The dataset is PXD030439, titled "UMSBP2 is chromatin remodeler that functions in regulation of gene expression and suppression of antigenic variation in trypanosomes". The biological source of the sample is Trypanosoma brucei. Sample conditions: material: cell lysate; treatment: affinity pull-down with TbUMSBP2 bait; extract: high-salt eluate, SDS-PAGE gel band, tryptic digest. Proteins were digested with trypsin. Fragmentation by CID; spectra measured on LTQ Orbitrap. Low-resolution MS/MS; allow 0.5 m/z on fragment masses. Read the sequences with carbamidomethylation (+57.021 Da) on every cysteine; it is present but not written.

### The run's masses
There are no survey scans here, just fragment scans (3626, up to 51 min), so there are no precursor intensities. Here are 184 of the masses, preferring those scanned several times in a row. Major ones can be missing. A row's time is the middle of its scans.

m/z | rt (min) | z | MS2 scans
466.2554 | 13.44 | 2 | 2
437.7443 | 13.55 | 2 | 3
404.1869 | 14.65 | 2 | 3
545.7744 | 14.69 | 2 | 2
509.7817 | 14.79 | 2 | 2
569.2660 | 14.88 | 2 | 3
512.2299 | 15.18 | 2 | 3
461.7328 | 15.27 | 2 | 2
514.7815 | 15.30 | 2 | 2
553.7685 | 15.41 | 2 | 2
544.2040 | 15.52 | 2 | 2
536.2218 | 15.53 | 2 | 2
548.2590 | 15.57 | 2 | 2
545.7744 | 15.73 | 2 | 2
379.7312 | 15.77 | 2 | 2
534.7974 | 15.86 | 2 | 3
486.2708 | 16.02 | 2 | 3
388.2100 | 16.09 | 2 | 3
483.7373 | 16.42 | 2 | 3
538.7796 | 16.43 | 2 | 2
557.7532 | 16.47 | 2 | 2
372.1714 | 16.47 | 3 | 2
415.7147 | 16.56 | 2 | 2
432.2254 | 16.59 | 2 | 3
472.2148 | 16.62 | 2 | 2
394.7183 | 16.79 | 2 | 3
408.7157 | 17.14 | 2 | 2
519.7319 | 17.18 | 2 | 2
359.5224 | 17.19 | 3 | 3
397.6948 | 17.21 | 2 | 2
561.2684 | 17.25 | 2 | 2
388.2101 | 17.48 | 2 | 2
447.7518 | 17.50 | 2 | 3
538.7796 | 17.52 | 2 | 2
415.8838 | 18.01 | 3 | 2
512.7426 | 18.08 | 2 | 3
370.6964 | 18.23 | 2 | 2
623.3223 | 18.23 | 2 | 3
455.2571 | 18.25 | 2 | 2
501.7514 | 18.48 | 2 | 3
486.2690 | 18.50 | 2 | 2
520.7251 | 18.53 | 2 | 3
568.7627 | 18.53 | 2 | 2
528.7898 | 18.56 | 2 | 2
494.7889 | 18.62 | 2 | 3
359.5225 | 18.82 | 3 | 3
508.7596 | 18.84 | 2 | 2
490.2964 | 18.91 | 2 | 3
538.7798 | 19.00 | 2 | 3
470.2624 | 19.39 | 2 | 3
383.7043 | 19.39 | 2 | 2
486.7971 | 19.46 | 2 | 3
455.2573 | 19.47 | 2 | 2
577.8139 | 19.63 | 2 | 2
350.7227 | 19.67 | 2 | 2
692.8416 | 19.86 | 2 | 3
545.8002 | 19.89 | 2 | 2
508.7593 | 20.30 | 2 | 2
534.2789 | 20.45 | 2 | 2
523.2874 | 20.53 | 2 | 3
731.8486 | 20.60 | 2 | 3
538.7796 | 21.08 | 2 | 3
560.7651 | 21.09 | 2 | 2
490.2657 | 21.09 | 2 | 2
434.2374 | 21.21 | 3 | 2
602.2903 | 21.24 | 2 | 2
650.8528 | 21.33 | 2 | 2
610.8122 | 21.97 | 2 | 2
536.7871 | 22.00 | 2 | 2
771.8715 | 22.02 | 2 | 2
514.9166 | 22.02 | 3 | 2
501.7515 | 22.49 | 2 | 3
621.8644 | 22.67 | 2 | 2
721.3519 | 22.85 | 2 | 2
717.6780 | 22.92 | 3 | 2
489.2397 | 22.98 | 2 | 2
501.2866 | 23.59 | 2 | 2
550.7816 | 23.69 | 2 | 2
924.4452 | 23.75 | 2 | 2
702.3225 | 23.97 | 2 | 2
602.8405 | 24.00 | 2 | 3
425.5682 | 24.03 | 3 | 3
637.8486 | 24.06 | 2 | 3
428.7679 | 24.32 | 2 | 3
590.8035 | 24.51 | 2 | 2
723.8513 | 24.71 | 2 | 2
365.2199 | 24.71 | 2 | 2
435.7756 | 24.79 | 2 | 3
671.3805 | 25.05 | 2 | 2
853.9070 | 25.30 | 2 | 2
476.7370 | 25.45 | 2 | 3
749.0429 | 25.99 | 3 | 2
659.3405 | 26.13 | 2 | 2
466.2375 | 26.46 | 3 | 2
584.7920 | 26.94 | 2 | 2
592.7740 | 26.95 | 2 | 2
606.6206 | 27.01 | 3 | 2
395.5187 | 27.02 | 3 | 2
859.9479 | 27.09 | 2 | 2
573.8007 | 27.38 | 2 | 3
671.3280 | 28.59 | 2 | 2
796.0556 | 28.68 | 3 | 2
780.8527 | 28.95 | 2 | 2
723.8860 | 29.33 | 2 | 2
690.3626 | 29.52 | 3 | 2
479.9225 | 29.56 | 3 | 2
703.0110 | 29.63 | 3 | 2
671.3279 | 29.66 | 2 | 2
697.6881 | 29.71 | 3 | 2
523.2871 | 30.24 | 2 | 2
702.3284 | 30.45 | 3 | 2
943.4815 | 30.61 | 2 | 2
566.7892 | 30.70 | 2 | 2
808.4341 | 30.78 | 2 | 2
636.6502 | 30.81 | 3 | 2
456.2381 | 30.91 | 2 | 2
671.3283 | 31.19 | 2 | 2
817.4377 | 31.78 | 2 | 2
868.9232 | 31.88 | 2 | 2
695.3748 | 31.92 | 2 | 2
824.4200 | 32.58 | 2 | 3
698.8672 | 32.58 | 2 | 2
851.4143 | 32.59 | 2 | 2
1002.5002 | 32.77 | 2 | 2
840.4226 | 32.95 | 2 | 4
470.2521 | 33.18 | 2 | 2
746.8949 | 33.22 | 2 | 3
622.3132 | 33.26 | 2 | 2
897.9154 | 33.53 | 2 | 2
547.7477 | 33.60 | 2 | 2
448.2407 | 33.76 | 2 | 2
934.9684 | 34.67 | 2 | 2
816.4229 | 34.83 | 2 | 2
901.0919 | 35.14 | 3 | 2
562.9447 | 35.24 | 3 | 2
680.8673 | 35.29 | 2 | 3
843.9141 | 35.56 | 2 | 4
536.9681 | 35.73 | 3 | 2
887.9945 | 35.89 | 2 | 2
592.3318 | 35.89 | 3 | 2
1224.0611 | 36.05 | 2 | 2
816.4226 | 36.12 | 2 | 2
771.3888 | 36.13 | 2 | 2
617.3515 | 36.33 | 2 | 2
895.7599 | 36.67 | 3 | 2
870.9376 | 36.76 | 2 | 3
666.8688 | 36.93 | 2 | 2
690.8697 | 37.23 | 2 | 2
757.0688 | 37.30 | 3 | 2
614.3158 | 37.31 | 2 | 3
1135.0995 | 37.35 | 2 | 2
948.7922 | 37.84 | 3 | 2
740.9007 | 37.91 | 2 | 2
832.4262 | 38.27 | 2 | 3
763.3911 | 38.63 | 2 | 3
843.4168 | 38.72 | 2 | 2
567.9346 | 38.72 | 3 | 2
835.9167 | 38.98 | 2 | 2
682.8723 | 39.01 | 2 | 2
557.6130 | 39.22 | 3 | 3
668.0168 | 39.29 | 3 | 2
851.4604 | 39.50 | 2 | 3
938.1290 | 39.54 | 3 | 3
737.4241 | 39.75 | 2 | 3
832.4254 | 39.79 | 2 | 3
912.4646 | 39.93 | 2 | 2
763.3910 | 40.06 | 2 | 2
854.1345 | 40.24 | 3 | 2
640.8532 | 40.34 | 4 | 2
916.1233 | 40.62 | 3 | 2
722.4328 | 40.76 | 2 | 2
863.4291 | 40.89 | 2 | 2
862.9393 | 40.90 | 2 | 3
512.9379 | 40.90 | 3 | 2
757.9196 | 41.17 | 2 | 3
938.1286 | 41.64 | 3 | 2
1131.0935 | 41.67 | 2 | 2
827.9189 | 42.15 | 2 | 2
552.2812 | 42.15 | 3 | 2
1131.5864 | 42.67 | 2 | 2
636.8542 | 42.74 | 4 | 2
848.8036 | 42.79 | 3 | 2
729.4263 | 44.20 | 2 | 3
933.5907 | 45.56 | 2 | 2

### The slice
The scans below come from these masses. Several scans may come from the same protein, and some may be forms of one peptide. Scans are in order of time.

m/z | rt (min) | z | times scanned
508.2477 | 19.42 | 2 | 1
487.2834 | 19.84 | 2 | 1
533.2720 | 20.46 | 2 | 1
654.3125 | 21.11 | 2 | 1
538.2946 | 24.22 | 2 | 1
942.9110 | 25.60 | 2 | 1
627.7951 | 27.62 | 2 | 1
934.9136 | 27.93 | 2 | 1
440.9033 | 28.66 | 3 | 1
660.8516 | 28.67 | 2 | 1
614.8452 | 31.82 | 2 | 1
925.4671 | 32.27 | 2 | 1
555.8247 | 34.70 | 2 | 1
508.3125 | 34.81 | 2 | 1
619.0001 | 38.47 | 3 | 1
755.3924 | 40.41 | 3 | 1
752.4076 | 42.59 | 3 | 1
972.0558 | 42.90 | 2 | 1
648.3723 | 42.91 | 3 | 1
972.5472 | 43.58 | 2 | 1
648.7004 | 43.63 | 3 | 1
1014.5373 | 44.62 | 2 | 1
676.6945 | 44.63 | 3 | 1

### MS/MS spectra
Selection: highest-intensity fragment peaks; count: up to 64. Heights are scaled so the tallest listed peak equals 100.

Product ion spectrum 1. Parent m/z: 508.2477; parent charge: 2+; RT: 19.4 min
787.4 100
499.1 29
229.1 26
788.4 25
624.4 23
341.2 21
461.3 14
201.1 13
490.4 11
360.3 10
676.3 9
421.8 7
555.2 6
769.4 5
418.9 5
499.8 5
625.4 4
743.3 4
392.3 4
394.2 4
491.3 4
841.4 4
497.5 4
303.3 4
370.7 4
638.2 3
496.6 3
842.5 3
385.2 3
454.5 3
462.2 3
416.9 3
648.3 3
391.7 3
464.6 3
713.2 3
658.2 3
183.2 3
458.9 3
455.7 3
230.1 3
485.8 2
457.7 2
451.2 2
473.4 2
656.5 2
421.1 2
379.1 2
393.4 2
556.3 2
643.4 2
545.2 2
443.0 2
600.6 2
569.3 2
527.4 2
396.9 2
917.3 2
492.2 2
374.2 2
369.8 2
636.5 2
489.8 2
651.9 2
Best candidate: VEYYTGGAR [very high]
Source protein: oxoglutarate dehydrogenase (succinyl-transferring) (Tb11.01.1740, Q383T1)
Assigned peaks:
| m/z | ion |
|---|---|
| 787.4 | y7 |
| 499.1 | p-H2O(2+) |
| 229.1 | b2 |
| 788.4 | y7+i |
| 624.4 | y6 |
| 461.3 | y5 |
| 201.1 | a2 |
| 360.3 | y4 |
| 555.2 | b4 |
| 769.4 | y7-H2O |
| 625.4 | y6+i |
| 392.3 | b3 |
| 394.2 | y7(2+) |
| 841.4 | b8 |
| 303.3 | y3 |
| 462.2 | y5+i |
| 458.9 | y8(2+) |
| 656.5 | b5 |
| 556.3 | b4+i |
| 374.2 | b3-H2O |

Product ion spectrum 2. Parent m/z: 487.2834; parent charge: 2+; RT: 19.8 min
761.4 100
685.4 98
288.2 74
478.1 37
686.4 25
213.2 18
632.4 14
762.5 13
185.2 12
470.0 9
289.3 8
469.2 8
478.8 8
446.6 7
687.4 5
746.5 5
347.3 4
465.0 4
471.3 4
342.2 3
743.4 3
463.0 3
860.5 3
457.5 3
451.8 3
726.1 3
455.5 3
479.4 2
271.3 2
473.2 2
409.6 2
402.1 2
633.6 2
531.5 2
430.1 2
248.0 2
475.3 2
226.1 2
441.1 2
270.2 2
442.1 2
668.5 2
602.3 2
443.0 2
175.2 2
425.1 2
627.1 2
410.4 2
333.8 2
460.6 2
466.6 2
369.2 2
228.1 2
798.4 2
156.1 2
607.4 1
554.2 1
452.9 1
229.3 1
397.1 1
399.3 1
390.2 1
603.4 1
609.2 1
Best candidate: LVEEGVVTK [very high]
Source protein: oxoglutarate dehydrogenase (succinyl-transferring) (Tb11.01.1740, Q383T1)
Assigned peaks:
| m/z | ion |
|---|---|
| 761.4 | y7 |
| 478.1 | p-H2O(2+) |
| 213.2 | b2 |
| 632.4 | y6 |
| 762.5 | y7+i |
| 185.2 | a2 |
| 347.3 | y3 |
| 471.3 | b4 |
| 342.2 | b3 |
| 743.4 | y7-H2O |
| 860.5 | y8 |

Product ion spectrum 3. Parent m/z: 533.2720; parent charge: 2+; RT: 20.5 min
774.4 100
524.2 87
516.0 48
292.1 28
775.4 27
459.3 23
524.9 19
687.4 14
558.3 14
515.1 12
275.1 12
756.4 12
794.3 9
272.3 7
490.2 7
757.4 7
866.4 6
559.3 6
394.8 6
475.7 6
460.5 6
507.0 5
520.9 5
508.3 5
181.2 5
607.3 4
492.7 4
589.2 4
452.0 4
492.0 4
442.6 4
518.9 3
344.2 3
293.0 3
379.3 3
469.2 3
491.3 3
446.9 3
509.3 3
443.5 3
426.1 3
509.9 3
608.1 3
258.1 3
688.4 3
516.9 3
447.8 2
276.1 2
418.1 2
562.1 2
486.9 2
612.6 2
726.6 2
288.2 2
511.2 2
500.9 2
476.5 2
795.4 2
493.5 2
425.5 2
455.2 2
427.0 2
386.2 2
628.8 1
Best candidate: YQSEVGNIR [very high]
Source protein: oxoglutarate dehydrogenase (succinyl-transferring) (Tb11.01.1740, Q383T1)
Assigned peaks:
| m/z | ion |
|---|---|
| 774.4 | y7 |
| 524.2 | p-H2O(2+) |
| 292.1 | b2 |
| 775.4 | y7+i |
| 459.3 | y4 |
| 687.4 | y6 |
| 558.3 | y5 |
| 275.1 | b2-NH3 |
| 756.4 | y7-H2O |
| 490.2 | b4-H2O |
| 559.3 | y5+i |
| 460.5 | y4+i |
| 508.3 | b4 |
| 607.3 | b5 |
| 589.2 | b5-H2O |
| 344.2 | y6(2+) |
| 379.3 | b3 |
| 688.4 | y6+i |

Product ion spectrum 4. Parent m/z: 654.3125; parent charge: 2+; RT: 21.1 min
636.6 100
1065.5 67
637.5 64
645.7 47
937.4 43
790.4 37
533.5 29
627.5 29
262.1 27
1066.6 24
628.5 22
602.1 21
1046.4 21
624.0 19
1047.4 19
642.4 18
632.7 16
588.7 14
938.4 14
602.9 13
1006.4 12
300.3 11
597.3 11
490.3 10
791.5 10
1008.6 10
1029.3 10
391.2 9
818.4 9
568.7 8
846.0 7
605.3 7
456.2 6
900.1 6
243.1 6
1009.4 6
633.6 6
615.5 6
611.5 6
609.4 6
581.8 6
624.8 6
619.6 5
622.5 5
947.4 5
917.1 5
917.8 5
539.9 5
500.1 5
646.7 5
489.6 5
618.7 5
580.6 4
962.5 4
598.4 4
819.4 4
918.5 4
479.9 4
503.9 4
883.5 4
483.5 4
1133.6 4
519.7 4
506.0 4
Best candidate: NQGAFYHVESR [very high]
Source protein: oxoglutarate dehydrogenase (succinyl-transferring) (Tb11.01.1740, Q383T1)
Assigned peaks:
| m/z | ion |
|---|---|
| 1065.5 | y9 |
| 645.7 | p-H2O(2+) |
| 937.4 | y7 |
| 790.4 | y6 |
| 533.5 | y9(2+) |
| 627.5 | y5 |
| 262.1 | y2 |
| 1066.6 | y9+i |
| 1046.4 | b9 |
| 938.4 | y7+i |
| 300.3 | b3 |
| 597.3 | y10(2+) |
| 490.3 | y4 |
| 791.5 | y6+i |
| 1008.6 | y8 |
| 1029.3 | b9-NH3 |
| 391.2 | y3 |
| 818.4 | b7 |
| 243.1 | b2 |
| 1009.4 | y8+i |
| 609.4 | y5-H2O |
| 500.1 | b5-H2O |
| 819.4 | b7+i |
| 1133.6 | b10 |

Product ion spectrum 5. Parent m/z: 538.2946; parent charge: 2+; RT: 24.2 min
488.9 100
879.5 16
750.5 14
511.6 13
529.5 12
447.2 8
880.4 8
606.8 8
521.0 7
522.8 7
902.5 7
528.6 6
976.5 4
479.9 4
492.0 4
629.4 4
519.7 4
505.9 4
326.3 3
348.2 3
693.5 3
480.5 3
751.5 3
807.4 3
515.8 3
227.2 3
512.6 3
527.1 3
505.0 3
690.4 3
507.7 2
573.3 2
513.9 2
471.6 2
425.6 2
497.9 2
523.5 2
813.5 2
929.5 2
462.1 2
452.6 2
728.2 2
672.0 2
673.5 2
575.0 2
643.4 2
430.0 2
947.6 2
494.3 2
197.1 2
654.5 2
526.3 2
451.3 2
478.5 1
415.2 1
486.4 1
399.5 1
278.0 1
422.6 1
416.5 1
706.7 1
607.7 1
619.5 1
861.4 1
Best candidate: VPEGFVVNSK [very high]
Source protein: oxoglutarate dehydrogenase (succinyl-transferring) (Tb11.01.1740, Q383T1)
Assigned peaks:
| m/z | ion |
|---|---|
| 488.9 | y9(2+) |
| 879.5 | y8 |
| 750.5 | y7 |
| 529.5 | p-H2O(2+) |
| 447.2 | y4 |
| 880.4 | y8+i |
| 976.5 | y9 |
| 629.4 | b6 |
| 326.3 | b3 |
| 348.2 | y3 |
| 693.5 | y6 |
| 751.5 | y7+i |

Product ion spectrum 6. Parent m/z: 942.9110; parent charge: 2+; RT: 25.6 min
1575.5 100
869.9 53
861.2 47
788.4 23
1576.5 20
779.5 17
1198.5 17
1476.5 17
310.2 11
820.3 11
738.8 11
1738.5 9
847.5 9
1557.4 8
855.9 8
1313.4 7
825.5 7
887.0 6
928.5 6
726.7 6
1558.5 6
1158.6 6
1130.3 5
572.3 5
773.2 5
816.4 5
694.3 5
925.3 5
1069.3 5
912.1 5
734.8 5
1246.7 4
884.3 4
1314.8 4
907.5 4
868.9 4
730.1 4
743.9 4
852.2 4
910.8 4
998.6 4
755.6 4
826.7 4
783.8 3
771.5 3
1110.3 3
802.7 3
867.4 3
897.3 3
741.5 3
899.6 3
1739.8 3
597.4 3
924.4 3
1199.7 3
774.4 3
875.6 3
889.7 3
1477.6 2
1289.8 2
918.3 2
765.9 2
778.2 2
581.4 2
Best candidate: ASAQM(+15.99)LHENAEDYVYQ [very high]
Source protein: RuvB-like helicase (Tb04.2L9.390, Q581V4)
Assigned peaks:
| m/z | ion |
|---|---|
| 1575.5 | b14 |
| 869.9 | b15(2+) |
| 788.4 | b14(2+) |
| 1576.5 | b14+i |
| 1198.5 | b11 |
| 1476.5 | b13 |
| 310.2 | y2 |
| 738.8 | b13(2+) |
| 1738.5 | b15 |
| 1557.4 | b14-H2O |
| 1313.4 | b12 |
| 1130.3 | y9 |
| 572.3 | y4 |
| 816.4 | y6 |
| 1069.3 | b10 |
| 884.3 | b8 |
| 907.5 | y15(2+) |
| 1199.7 | b11+i |
| 1477.6 | b13+i |

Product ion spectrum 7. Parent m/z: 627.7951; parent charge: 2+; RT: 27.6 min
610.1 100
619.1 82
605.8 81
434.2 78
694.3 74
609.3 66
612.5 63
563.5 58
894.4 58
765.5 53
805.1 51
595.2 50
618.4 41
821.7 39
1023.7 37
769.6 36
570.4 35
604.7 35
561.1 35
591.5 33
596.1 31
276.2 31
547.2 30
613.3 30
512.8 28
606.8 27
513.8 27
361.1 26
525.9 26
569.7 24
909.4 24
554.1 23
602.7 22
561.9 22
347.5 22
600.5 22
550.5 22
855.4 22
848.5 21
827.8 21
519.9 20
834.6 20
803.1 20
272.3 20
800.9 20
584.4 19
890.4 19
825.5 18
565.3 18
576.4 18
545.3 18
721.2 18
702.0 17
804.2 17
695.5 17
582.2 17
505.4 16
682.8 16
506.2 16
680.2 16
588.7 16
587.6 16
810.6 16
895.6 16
Best candidate: CAEEAFLSATR [very high]
Source protein: META domain containing protein (Tb05.3C6.230, Q582E3)
Assigned peaks:
| m/z | ion |
|---|---|
| 619.1 | p-H2O(2+) |
| 434.2 | y4 |
| 694.3 | y6 |
| 894.4 | y8 |
| 765.5 | y7 |
| 1023.7 | y9 |
| 561.1 | b5 |
| 276.2 | y2 |
| 547.2 | y5 |
| 361.1 | b3 |
| 890.4 | b8-H2O |
| 695.5 | y6+i |
| 895.6 | y8+i |

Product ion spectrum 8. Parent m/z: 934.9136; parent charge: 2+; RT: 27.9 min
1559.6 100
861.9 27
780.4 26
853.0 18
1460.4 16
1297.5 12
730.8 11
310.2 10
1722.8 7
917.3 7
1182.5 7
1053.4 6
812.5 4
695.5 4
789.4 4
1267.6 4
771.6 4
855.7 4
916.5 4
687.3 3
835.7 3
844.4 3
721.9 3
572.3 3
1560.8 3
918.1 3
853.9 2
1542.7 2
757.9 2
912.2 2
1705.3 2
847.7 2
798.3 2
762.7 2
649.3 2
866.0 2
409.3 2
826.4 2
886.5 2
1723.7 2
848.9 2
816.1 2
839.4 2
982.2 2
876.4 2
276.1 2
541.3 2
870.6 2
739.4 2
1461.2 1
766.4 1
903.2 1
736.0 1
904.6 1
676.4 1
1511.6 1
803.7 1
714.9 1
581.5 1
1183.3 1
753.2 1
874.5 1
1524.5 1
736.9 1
Relative to scan 6, this peptide measures about 15.99 Da lighter. The peaks in common include that scan's y2 and y4. Moved by the same mass, divided by the ion's charge: that scan's b10 to 1053.4, b11 to 1182.5, b12 to 1297.5, b13 to 1460.4, b13(2+) to 730.8.
Best candidate: ASAQMLHENAEDYVYQ [very high]
Source protein: RuvB-like helicase (Tb04.2L9.390, Q581V4)
Assigned peaks:
| m/z | ion |
|---|---|
| 1559.6 | b14 |
| 861.9 | b15(2+) |
| 780.4 | b14(2+) |
| 853.0 | b15-H2O(2+) |
| 1460.4 | b13 |
| 1297.5 | b12 |
| 730.8 | b13(2+) |
| 310.2 | y2 |
| 1722.8 | b15 |
| 1182.5 | b11 |
| 1053.4 | b10 |
| 1267.6 | y10 |
| 687.3 | y5 |
| 572.3 | y4 |
| 1560.8 | b14+i |
| 1542.7 | b14-NH3 |
| 798.3 | y6-H2O |
| 1723.7 | b15+i |

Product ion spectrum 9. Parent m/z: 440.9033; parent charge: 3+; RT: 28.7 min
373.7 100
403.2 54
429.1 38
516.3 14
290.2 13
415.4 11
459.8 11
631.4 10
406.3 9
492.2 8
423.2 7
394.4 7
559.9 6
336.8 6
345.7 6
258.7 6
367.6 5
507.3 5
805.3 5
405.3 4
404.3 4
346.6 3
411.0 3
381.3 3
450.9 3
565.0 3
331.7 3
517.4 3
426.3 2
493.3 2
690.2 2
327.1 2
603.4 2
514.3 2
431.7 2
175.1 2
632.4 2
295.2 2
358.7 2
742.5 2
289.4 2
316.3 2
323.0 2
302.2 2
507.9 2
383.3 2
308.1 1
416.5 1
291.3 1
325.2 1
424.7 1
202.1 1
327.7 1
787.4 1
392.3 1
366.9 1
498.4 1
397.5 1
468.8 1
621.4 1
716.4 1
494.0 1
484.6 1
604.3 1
Best candidate: SPHGIPTDLLDR [very high]
Source protein: RuvB-like helicase (Tb04.2L9.390, Q581V4)
Assigned peaks:
| m/z | ion |
|---|---|
| 373.7 | y10-H2O(3+) |
| 403.2 | y3 |
| 516.3 | y4 |
| 290.2 | y2 |
| 415.4 | y7(2+) |
| 459.8 | b9(2+) |
| 631.4 | y5 |
| 492.2 | b5 |
| 345.7 | b7(2+) |
| 805.3 | b8 |
| 404.3 | y3+i |
| 517.4 | y4+i |
| 493.3 | b5+i |
| 175.1 | y1 |
| 632.4 | y5+i |
| 295.2 | b6(2+) |

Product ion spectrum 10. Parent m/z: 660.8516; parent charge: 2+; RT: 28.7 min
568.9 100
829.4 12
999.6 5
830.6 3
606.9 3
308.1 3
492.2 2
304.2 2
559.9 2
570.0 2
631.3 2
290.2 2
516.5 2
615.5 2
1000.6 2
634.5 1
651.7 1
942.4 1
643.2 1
Best candidate: SPHGIPTDLLDR [very high]
Source protein: RuvB-like helicase (Tb04.2L9.390, Q581V4)
Assigned peaks:
| m/z | ion |
|---|---|
| 568.9 | y10(2+) |
| 829.4 | y7 |
| 999.6 | y9 |
| 830.6 | y7+i |
| 492.2 | b5 |
| 304.2 | b3-H2O |
| 559.9 | y10-H2O(2+) |
| 290.2 | y2 |
| 1000.6 | y9+i |

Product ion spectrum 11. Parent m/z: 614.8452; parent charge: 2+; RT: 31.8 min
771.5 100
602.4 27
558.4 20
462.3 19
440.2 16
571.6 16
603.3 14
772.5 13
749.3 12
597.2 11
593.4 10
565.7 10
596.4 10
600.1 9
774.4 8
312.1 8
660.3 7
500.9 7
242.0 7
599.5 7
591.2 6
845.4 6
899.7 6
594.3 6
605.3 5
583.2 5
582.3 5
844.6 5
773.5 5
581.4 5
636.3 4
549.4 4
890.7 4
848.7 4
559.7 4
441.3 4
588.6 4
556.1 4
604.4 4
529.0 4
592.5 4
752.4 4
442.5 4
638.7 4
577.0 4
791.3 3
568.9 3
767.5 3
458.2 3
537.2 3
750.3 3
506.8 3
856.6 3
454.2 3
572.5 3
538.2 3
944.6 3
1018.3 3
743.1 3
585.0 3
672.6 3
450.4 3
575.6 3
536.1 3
Best candidate: ESLQPVIDSLK [very high]
Source protein: oxoglutarate dehydrogenase (succinyl-transferring) (Tb11.01.1740, Q383T1)
Assigned peaks:
| m/z | ion |
|---|---|
| 771.5 | y7 |
| 558.4 | y5-NH3 |
| 462.3 | y4 |
| 440.2 | b4-H2O |
| 772.5 | y7+i |
| 749.3 | b7-H2O |
| 312.1 | b3-H2O |
| 899.7 | y8 |
| 767.5 | b7 |
| 458.2 | b4 |
| 537.2 | b5-H2O |

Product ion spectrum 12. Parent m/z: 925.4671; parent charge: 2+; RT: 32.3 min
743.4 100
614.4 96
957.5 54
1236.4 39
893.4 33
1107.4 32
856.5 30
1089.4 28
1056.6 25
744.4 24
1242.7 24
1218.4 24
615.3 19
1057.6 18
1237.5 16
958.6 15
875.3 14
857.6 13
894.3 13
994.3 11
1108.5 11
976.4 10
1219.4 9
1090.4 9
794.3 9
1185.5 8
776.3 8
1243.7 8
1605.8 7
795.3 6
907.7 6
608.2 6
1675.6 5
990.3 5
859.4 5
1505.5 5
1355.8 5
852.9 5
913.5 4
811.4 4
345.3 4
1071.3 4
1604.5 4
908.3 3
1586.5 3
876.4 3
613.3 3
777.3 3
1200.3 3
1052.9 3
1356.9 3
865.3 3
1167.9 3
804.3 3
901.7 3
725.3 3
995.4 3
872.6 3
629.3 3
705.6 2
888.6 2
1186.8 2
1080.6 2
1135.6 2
Best candidate: YSDELGEVTLEPTAVAR [very high]
Source protein: oxoglutarate dehydrogenase (succinyl-transferring) (Tb11.01.1740, Q383T1)
Assigned peaks:
| m/z | ion |
|---|---|
| 743.4 | y7 |
| 614.4 | y6 |
| 957.5 | y9 |
| 1236.4 | b11 |
| 893.4 | b8 |
| 1107.4 | b10 |
| 856.5 | y8 |
| 1089.4 | b10-H2O |
| 1056.6 | y10 |
| 744.4 | y7+i |
| 1242.7 | y12 |
| 615.3 | y6+i |
| 1057.6 | y10+i |
| 1237.5 | b11+i |
| 958.6 | y9+i |
| 875.3 | b8-H2O |
| 857.6 | y8+i |
| 894.3 | b8+i |
| 994.3 | b9 |
| 1108.5 | b10+i |
| 976.4 | b9-H2O |
| 1090.4 | b10-H2O+i |
| 794.3 | b7 |
| 1185.5 | y11 |
| 776.3 | b7-H2O |
| 1243.7 | y12+i |
| 608.2 | b5 |
| 1355.8 | y13 |
| 345.3 | y3 |
| 1356.9 | y13+i |
| 725.3 | y7-H2O |
| 995.4 | b9+i |

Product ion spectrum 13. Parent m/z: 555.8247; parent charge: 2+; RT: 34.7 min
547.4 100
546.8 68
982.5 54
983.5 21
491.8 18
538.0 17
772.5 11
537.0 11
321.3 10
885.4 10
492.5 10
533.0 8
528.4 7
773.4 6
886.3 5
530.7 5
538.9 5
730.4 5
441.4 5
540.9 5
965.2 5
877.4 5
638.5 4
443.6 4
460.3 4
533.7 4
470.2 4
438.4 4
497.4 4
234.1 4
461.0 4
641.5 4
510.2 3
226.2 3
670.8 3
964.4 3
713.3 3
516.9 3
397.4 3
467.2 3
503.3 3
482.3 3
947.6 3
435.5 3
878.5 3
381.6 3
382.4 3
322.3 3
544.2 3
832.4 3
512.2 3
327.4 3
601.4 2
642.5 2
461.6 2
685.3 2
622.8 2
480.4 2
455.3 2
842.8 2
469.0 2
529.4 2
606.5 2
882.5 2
Best candidate: KPLMLFFSK [very high]
Source protein: oxoglutarate dehydrogenase (succinyl-transferring) (Tb11.01.1740, Q383T1)
Assigned peaks:
| m/z | ion |
|---|---|
| 546.8 | p-H2O(2+) |
| 982.5 | y8 |
| 983.5 | y8+i |
| 491.8 | y8(2+) |
| 772.5 | y6 |
| 321.3 | b3-H2O or y5(2+) |
| 885.4 | y7 |
| 773.4 | y6+i |
| 886.3 | y7+i |
| 730.4 | b6 |
| 877.4 | b7 |
| 470.2 | b4 |
| 234.1 | y2 |
| 510.2 | y4-H2O |
| 226.2 | b2 |
| 713.3 | b6-NH3 |
| 878.5 | b7+i |

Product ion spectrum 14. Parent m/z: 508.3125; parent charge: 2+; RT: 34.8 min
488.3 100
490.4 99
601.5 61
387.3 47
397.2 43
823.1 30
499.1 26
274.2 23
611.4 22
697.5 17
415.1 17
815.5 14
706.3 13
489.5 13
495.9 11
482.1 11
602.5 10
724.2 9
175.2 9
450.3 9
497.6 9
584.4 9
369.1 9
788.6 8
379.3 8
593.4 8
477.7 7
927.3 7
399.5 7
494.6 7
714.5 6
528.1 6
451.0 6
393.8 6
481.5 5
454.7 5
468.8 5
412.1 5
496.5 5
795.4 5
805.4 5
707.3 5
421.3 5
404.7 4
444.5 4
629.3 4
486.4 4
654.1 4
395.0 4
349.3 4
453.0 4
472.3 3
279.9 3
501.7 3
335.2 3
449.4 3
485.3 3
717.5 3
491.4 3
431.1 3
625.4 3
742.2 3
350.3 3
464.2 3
Best candidate: EATLLTLVR [very high]
Source protein: Protein kinase, putative (Tb06.5F5.880, Q583M3)
Assigned peaks:
| m/z | ion |
|---|---|
| 488.3 | y4 |
| 601.5 | y5 |
| 387.3 | y3 |
| 397.2 | b4-H2O |
| 499.1 | p-H2O(2+) |
| 274.2 | y2 |
| 611.4 | b6-H2O |
| 697.5 | y6-NH3 |
| 815.5 | y7 |
| 489.5 | y4+i |
| 602.5 | y5+i |
| 175.2 | y1 |
| 584.4 | y5-NH3 |
| 714.5 | y6 |
| 629.3 | b6 |

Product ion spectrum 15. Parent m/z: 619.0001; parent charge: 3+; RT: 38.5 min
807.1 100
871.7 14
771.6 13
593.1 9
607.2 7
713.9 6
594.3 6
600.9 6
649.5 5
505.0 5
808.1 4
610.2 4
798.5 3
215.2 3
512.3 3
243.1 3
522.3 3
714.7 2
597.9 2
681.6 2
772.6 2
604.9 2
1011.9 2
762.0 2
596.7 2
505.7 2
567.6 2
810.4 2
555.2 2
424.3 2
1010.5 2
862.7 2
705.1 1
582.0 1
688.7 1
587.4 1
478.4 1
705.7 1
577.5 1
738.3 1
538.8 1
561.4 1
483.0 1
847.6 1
Best candidate: unassigned

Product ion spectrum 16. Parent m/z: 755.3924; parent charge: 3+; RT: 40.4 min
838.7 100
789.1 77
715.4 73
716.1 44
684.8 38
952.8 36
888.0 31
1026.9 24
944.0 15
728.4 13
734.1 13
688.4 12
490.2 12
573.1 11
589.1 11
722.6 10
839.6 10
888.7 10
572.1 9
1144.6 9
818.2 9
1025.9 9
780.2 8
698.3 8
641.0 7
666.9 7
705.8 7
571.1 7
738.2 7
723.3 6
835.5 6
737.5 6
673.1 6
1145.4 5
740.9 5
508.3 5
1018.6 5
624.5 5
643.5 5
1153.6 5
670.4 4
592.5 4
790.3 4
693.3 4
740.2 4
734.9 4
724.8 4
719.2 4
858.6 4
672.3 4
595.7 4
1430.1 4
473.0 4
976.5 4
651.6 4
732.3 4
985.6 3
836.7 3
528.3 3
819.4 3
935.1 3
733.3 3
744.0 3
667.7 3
Best candidate: VNM(+15.99)EVVFPSTPAQYFHLLR [very high]
Source protein: oxoglutarate dehydrogenase (succinyl-transferring) (Tb11.01.1740, Q383T1)
Assigned peaks:
| m/z | ion |
|---|---|
| 838.7 | y14(2+) |
| 789.1 | y13(2+) |
| 715.4 | y12(2+) |
| 684.8 | y17(3+) |
| 952.8 | y16(2+) |
| 888.0 | y15(2+) |
| 944.0 | y16-NH3(2+) or y16-H2O(2+) |
| 688.4 | b6 |
| 490.2 | b4 |
| 573.1 | y9(2+) |
| 589.1 | b5 |
| 722.6 | y18(3+) |
| 572.1 | b5-NH3 |
| 1144.6 | y9 |
| 1025.9 | y17(2+) |
| 666.9 | y11(2+) |
| 835.5 | b7 |
| 1145.4 | y9+i |
| 670.4 | b6-H2O |
| 976.5 | y7 |
| 836.7 | b7+i |

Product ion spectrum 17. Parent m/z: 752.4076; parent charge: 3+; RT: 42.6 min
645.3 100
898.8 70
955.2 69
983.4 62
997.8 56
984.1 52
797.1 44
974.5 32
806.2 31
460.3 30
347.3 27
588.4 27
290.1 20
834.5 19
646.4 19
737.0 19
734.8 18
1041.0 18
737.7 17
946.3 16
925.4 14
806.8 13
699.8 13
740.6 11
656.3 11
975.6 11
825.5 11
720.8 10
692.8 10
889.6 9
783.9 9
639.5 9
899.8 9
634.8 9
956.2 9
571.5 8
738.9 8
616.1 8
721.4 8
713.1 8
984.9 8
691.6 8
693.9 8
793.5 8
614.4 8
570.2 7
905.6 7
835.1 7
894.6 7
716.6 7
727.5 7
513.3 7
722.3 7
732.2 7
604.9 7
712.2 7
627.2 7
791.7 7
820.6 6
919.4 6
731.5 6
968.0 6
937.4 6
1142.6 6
Best candidate: ARVEGVSVSDAALELLGQIGDR [high]
Source protein: RuvB-like helicase (Tb04.2L9.390, Q581V4)
Assigned peaks:
| m/z | ion |
|---|---|
| 645.3 | y6 |
| 898.8 | b18(2+) |
| 955.2 | b19(2+) |
| 797.1 | b16-H2O(2+) |
| 974.5 | b20-H2O(2+) |
| 806.2 | b16(2+) |
| 460.3 | y4 |
| 347.3 | y3 |
| 588.4 | y5 |
| 290.1 | y2 |
| 834.5 | b17(2+) |
| 646.4 | y6+i |
| 1041.0 | b21(2+) |
| 946.3 | b19-H2O(2+) |
| 825.5 | b17-H2O(2+) |
| 692.8 | b14(2+) |
| 889.6 | b18-H2O(2+) |
| 513.3 | b5 |
| 1142.6 | b12 |

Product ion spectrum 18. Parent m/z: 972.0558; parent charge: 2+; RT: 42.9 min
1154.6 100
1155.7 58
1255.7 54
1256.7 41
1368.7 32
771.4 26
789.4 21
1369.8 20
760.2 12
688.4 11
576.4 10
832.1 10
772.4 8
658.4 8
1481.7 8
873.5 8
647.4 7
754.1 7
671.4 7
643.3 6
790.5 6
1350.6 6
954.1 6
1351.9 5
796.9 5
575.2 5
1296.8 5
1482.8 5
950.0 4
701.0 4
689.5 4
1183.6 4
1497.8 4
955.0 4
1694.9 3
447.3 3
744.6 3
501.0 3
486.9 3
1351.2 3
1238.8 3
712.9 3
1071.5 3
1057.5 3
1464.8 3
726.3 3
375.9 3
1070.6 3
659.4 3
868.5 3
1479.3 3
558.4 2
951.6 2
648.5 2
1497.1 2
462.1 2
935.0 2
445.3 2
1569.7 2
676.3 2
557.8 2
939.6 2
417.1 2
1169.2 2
Best candidate: YVAQLLTPALIIAETNGR [very high]
Source protein: RuvB-like helicase (Tb04.2L9.390, Q581V4)
Assigned peaks:
| m/z | ion |
|---|---|
| 1154.6 | y11 |
| 1155.7 | y11+i |
| 1255.7 | y12 |
| 1256.7 | y12+i |
| 1368.7 | y13 |
| 771.4 | b7-H2O |
| 789.4 | b7 |
| 1369.8 | y13+i |
| 760.2 | y7 |
| 688.4 | b6 |
| 576.4 | y5 |
| 832.1 | y16-H2O(2+) |
| 1481.7 | y14 |
| 873.5 | y8 |
| 647.4 | y6 |
| 671.4 | b6-NH3 |
| 790.5 | b7+i |
| 575.2 | b5 |
| 1296.8 | b12 |
| 1482.8 | y14+i |
| 689.5 | b6+i |
| 1183.6 | b11 |
| 1694.9 | b16-NH3 |
| 447.3 | y4 |
| 1057.5 | y10 |
| 1464.8 | y14-NH3 |
| 1070.6 | b10 |
| 868.5 | b8-H2O |
| 648.5 | y6+i |
| 462.1 | b4 |
| 445.3 | b4-NH3 |
| 939.6 | b9-H2O |

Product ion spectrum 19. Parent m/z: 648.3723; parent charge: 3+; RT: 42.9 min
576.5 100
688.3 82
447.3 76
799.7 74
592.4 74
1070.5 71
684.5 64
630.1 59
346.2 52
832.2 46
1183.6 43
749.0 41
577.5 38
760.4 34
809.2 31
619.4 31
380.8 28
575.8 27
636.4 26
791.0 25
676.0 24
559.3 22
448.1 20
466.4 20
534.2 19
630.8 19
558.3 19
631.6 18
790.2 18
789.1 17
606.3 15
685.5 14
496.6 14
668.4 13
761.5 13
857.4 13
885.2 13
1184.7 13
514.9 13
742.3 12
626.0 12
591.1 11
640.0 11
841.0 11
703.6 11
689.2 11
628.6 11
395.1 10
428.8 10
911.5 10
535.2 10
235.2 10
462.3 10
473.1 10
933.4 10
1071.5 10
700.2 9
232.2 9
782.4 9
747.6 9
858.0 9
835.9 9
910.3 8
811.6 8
The same neutral mass as scan 18, in a different charge state and at about the same time. The peaks in common include scan 18's b4, b6, b10, b11, y4, y5 and y7.
Best candidate: YVAQLLTPALIIAETNGR [very high]
Source protein: RuvB-like helicase (Tb04.2L9.390, Q581V4)
Assigned peaks:
| m/z | ion |
|---|---|
| 576.5 | y5 |
| 688.3 | b6 |
| 447.3 | y4 |
| 799.7 | b15(2+) |
| 592.4 | b11(2+) |
| 1070.5 | b10 |
| 684.5 | b13(2+) |
| 346.2 | y3 |
| 1183.6 | b11 |
| 749.0 | b14(2+) |
| 577.5 | y5+i |
| 760.4 | y7 |
| 380.8 | y7(2+) |
| 559.3 | y5-NH3 |
| 448.1 | y4+i |
| 558.3 | y5-H2O or b5-NH3 |
| 761.5 | y7+i |
| 885.2 | b17(2+) |
| 1184.7 | b11+i |
| 742.3 | y7-H2O |
| 640.0 | b12-H2O(2+) |
| 841.0 | y16(2+) |
| 689.2 | b6+i |
| 628.6 | y12(2+) |
| 235.2 | a2 |
| 462.3 | b4 |
| 1071.5 | b10+i |
| 232.2 | y2 |

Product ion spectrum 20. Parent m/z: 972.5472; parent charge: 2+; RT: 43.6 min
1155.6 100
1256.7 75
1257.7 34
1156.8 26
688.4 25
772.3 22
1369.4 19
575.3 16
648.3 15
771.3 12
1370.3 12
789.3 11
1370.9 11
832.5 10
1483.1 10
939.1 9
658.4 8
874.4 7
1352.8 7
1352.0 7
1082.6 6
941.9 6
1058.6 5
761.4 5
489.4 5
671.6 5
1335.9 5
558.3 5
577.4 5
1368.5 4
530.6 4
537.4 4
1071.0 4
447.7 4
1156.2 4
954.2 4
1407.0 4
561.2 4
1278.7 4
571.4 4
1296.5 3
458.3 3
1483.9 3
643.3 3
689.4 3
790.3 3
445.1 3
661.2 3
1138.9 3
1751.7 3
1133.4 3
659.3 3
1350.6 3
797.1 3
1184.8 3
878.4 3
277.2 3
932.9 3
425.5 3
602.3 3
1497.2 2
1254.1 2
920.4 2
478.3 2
Relative to scan 18, this peptide measures about 0.98 Da heavier. Recurring here: scan 18's b5, b6 and b7.
Best candidate: YVAQLLTPALIIAETN(+0.98)GR [high]
Source protein: RuvB-like helicase (Tb04.2L9.390, Q581V4)
Assigned peaks:
| m/z | ion |
|---|---|
| 1155.6 | y11 |
| 1256.7 | y12 |
| 1257.7 | y12+i |
| 688.4 | b6 |
| 772.3 | b7-NH3 |
| 1369.4 | y13 |
| 575.3 | b5 |
| 648.3 | y6 |
| 771.3 | b7-H2O |
| 1370.3 | y13+i |
| 789.3 | b7 |
| 832.5 | y16-H2O(2+) |
| 1483.1 | y14 |
| 874.4 | y8 |
| 1352.8 | y13-NH3 |
| 1058.6 | y10 |
| 558.3 | b5-NH3 |
| 577.4 | y5 |
| 1278.7 | b12-H2O |
| 689.4 | b6+i |
| 790.3 | b7+i |
| 445.1 | b4-NH3 |

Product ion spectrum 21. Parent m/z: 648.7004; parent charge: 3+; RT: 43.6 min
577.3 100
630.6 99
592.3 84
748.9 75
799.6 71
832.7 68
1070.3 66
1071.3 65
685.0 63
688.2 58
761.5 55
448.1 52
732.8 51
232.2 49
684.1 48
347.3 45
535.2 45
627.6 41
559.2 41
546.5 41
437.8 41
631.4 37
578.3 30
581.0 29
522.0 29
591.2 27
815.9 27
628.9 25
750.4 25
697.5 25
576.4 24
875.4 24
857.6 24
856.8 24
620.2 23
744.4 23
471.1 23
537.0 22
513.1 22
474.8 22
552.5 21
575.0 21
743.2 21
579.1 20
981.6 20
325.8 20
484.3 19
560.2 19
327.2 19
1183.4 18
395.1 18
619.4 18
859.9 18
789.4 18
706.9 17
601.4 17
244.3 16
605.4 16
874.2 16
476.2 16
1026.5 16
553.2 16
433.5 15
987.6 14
Against scan 19, the neutral mass is about 0.98 Da heavier. Recurring here: scan 19's b11(2+), b14(2+), b15(2+), y2 and y12(2+).
Best candidate: YVAQLLTPALIIAETN(+0.98)GR [very high]
Source protein: RuvB-like helicase (Tb04.2L9.390, Q581V4)
Assigned peaks:
| m/z | ion |
|---|---|
| 577.3 | y5 |
| 592.3 | b11(2+) |
| 748.9 | b14(2+) |
| 799.6 | b15(2+) |
| 761.5 | y7 |
| 448.1 | y4 |
| 232.2 | y2 |
| 347.3 | y3 |
| 437.8 | y8(2+) |
| 578.3 | y5+i |
| 628.9 | y12(2+) |
| 744.4 | y7-NH3 |
| 789.4 | b7 |
| 987.6 | y9 |

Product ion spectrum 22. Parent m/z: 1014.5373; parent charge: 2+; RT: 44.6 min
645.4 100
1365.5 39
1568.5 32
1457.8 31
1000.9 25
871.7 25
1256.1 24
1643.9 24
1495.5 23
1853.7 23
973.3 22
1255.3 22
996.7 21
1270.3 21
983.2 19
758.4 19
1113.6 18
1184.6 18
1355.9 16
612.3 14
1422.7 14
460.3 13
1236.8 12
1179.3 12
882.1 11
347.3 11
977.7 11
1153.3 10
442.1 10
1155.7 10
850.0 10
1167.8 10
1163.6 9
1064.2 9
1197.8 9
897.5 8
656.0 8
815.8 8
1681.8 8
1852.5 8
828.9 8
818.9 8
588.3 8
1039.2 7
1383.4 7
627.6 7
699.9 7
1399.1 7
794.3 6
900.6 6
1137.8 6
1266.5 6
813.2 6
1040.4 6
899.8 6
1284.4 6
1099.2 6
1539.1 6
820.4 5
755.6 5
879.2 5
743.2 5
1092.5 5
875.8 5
Relative to scan 17, the neutral mass is about 227.14 Da lighter. Shared peaks include that scan's y3, y4, y5 and y6.
Best candidate: VEGVSVSDAALELLGQIGDR [very high]
Source protein: RuvB-like helicase (Tb04.2L9.390, Q581V4)
Assigned peaks:
| m/z | ion |
|---|---|
| 645.4 | y6 |
| 1457.8 | y14 |
| 871.7 | y8 |
| 1643.9 | y16 |
| 758.4 | y7 |
| 1113.6 | y10 |
| 1184.6 | y11 |
| 1422.7 | b15-H2O |
| 460.3 | y4 |
| 347.3 | y3 |
| 442.1 | y4-H2O |
| 897.5 | b10-H2O |
| 1681.8 | b17 |
| 588.3 | y5 |
| 900.6 | y18(2+) |
| 755.6 | b8-H2O |

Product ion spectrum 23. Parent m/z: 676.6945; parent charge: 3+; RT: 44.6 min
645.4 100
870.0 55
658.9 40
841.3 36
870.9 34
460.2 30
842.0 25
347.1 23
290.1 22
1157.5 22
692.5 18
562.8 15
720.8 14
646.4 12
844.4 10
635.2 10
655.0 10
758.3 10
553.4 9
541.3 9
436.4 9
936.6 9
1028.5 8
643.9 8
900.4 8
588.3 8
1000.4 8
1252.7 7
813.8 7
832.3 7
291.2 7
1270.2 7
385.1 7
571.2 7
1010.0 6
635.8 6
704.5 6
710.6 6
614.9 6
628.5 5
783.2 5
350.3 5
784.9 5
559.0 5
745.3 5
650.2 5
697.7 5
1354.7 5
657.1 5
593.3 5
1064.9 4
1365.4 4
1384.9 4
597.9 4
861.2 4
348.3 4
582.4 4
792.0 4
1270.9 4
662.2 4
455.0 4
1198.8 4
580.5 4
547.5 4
Same neutral mass as scan 22, in a different charge state and at about the same time. Recurring here: that scan's y3, y4, y5, y6, y7 and y18(2+).
Best candidate: VEGVSVSDAALELLGQIGDR [very high]
Source protein: RuvB-like helicase (Tb04.2L9.390, Q581V4)
Assigned peaks:
| m/z | ion |
|---|---|
| 645.4 | y6 |
| 870.0 | b18(2+) |
| 841.3 | b17(2+) |
| 460.2 | y4 |
| 347.1 | y3 |
| 290.1 | y2 |
| 1157.5 | b12 |
| 692.5 | b14(2+) |
| 646.4 | y6+i |
| 844.4 | b9 |
| 758.3 | y7 |
| 436.4 | y8(2+) |
| 1028.5 | b11 |
| 900.4 | y18(2+) |
| 588.3 | y5 |
| 1000.4 | y9 |
| 1252.7 | b13-H2O |
| 385.1 | b4 |
| 635.8 | b13(2+) |
| 628.5 | y12(2+) |
| 784.9 | b16(2+) |
| 745.3 | a8 |

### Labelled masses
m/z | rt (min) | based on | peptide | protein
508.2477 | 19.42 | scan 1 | VEYYTGGAR | oxoglutarate dehydrogenase (succinyl-transferring) (Q383T1)
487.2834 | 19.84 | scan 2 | LVEEGVVTK | oxoglutarate dehydrogenase (succinyl-transferring) (Q383T1)
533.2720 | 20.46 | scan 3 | YQSEVGNIR | oxoglutarate dehydrogenase (succinyl-transferring) (Q383T1)
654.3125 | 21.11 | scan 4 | NQGAFYHVESR | oxoglutarate dehydrogenase (succinyl-transferring) (Q383T1)
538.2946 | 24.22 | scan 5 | VPEGFVVNSK | oxoglutarate dehydrogenase (succinyl-transferring) (Q383T1)
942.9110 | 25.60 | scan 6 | ASAQM(+15.99)LHENAEDYVYQ | Tb04.2L9.390
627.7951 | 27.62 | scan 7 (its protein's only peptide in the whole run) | CAEEAFLSATR | Tb05.3C6.230 (rests on one peptide)
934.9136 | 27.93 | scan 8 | ASAQMLHENAEDYVYQ | Tb04.2L9.390
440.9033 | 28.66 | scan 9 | SPHGIPTDLLDR | Tb04.2L9.390
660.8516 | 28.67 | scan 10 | SPHGIPTDLLDR | Tb04.2L9.390
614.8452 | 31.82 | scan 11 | ESLQPVIDSLK | oxoglutarate dehydrogenase (succinyl-transferring) (Q383T1)
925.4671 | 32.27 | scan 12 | YSDELGEVTLEPTAVAR | oxoglutarate dehydrogenase (succinyl-transferring) (Q383T1)
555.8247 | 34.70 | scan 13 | KPLMLFFSK | oxoglutarate dehydrogenase (succinyl-transferring) (Q383T1)
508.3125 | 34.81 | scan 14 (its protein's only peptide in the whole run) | EATLLTLVR | Tb06.5F5.880 (rests on one peptide)
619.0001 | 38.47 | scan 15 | unlabelled | -
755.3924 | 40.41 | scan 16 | VNM(+15.99)EVVFPSTPAQYFHLLR | oxoglutarate dehydrogenase (succinyl-transferring) (Q383T1)
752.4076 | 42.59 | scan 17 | ARVEGVSVSDAALELLGQIGDR | Tb04.2L9.390
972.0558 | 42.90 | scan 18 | YVAQLLTPALIIAETNGR | Tb04.2L9.390
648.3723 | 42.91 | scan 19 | YVAQLLTPALIIAETNGR | Tb04.2L9.390
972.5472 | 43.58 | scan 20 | YVAQLLTPALIIAETN(+0.98)GR | Tb04.2L9.390
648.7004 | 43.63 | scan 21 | YVAQLLTPALIIAETN(+0.98)GR | Tb04.2L9.390
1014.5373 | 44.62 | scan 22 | VEGVSVSDAALELLGQIGDR | Tb04.2L9.390
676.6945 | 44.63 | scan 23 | VEGVSVSDAALELLGQIGDR | Tb04.2L9.390

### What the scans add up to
- Scans 1, 2, 3, 4, 5, 11, 12, 13 and 16: 9 peptides of oxoglutarate dehydrogenase (succinyl-transferring) (Tb11.01.1740, Q383T1). These scans cover residues 545-553, 570-578, 596-623, 625-634, 820-838, 847-855 and 952-971 of its 1005 residues.
- Scans 6, 8, 9, 10, 17, 18, 19, 20, 21, 22 and 23: 5 peptides of RuvB-like helicase (Tb04.2L9.390, Q581V4). These scans cover residues 348-359, 381-402, 407-424 and 444-459 of its 459 residues.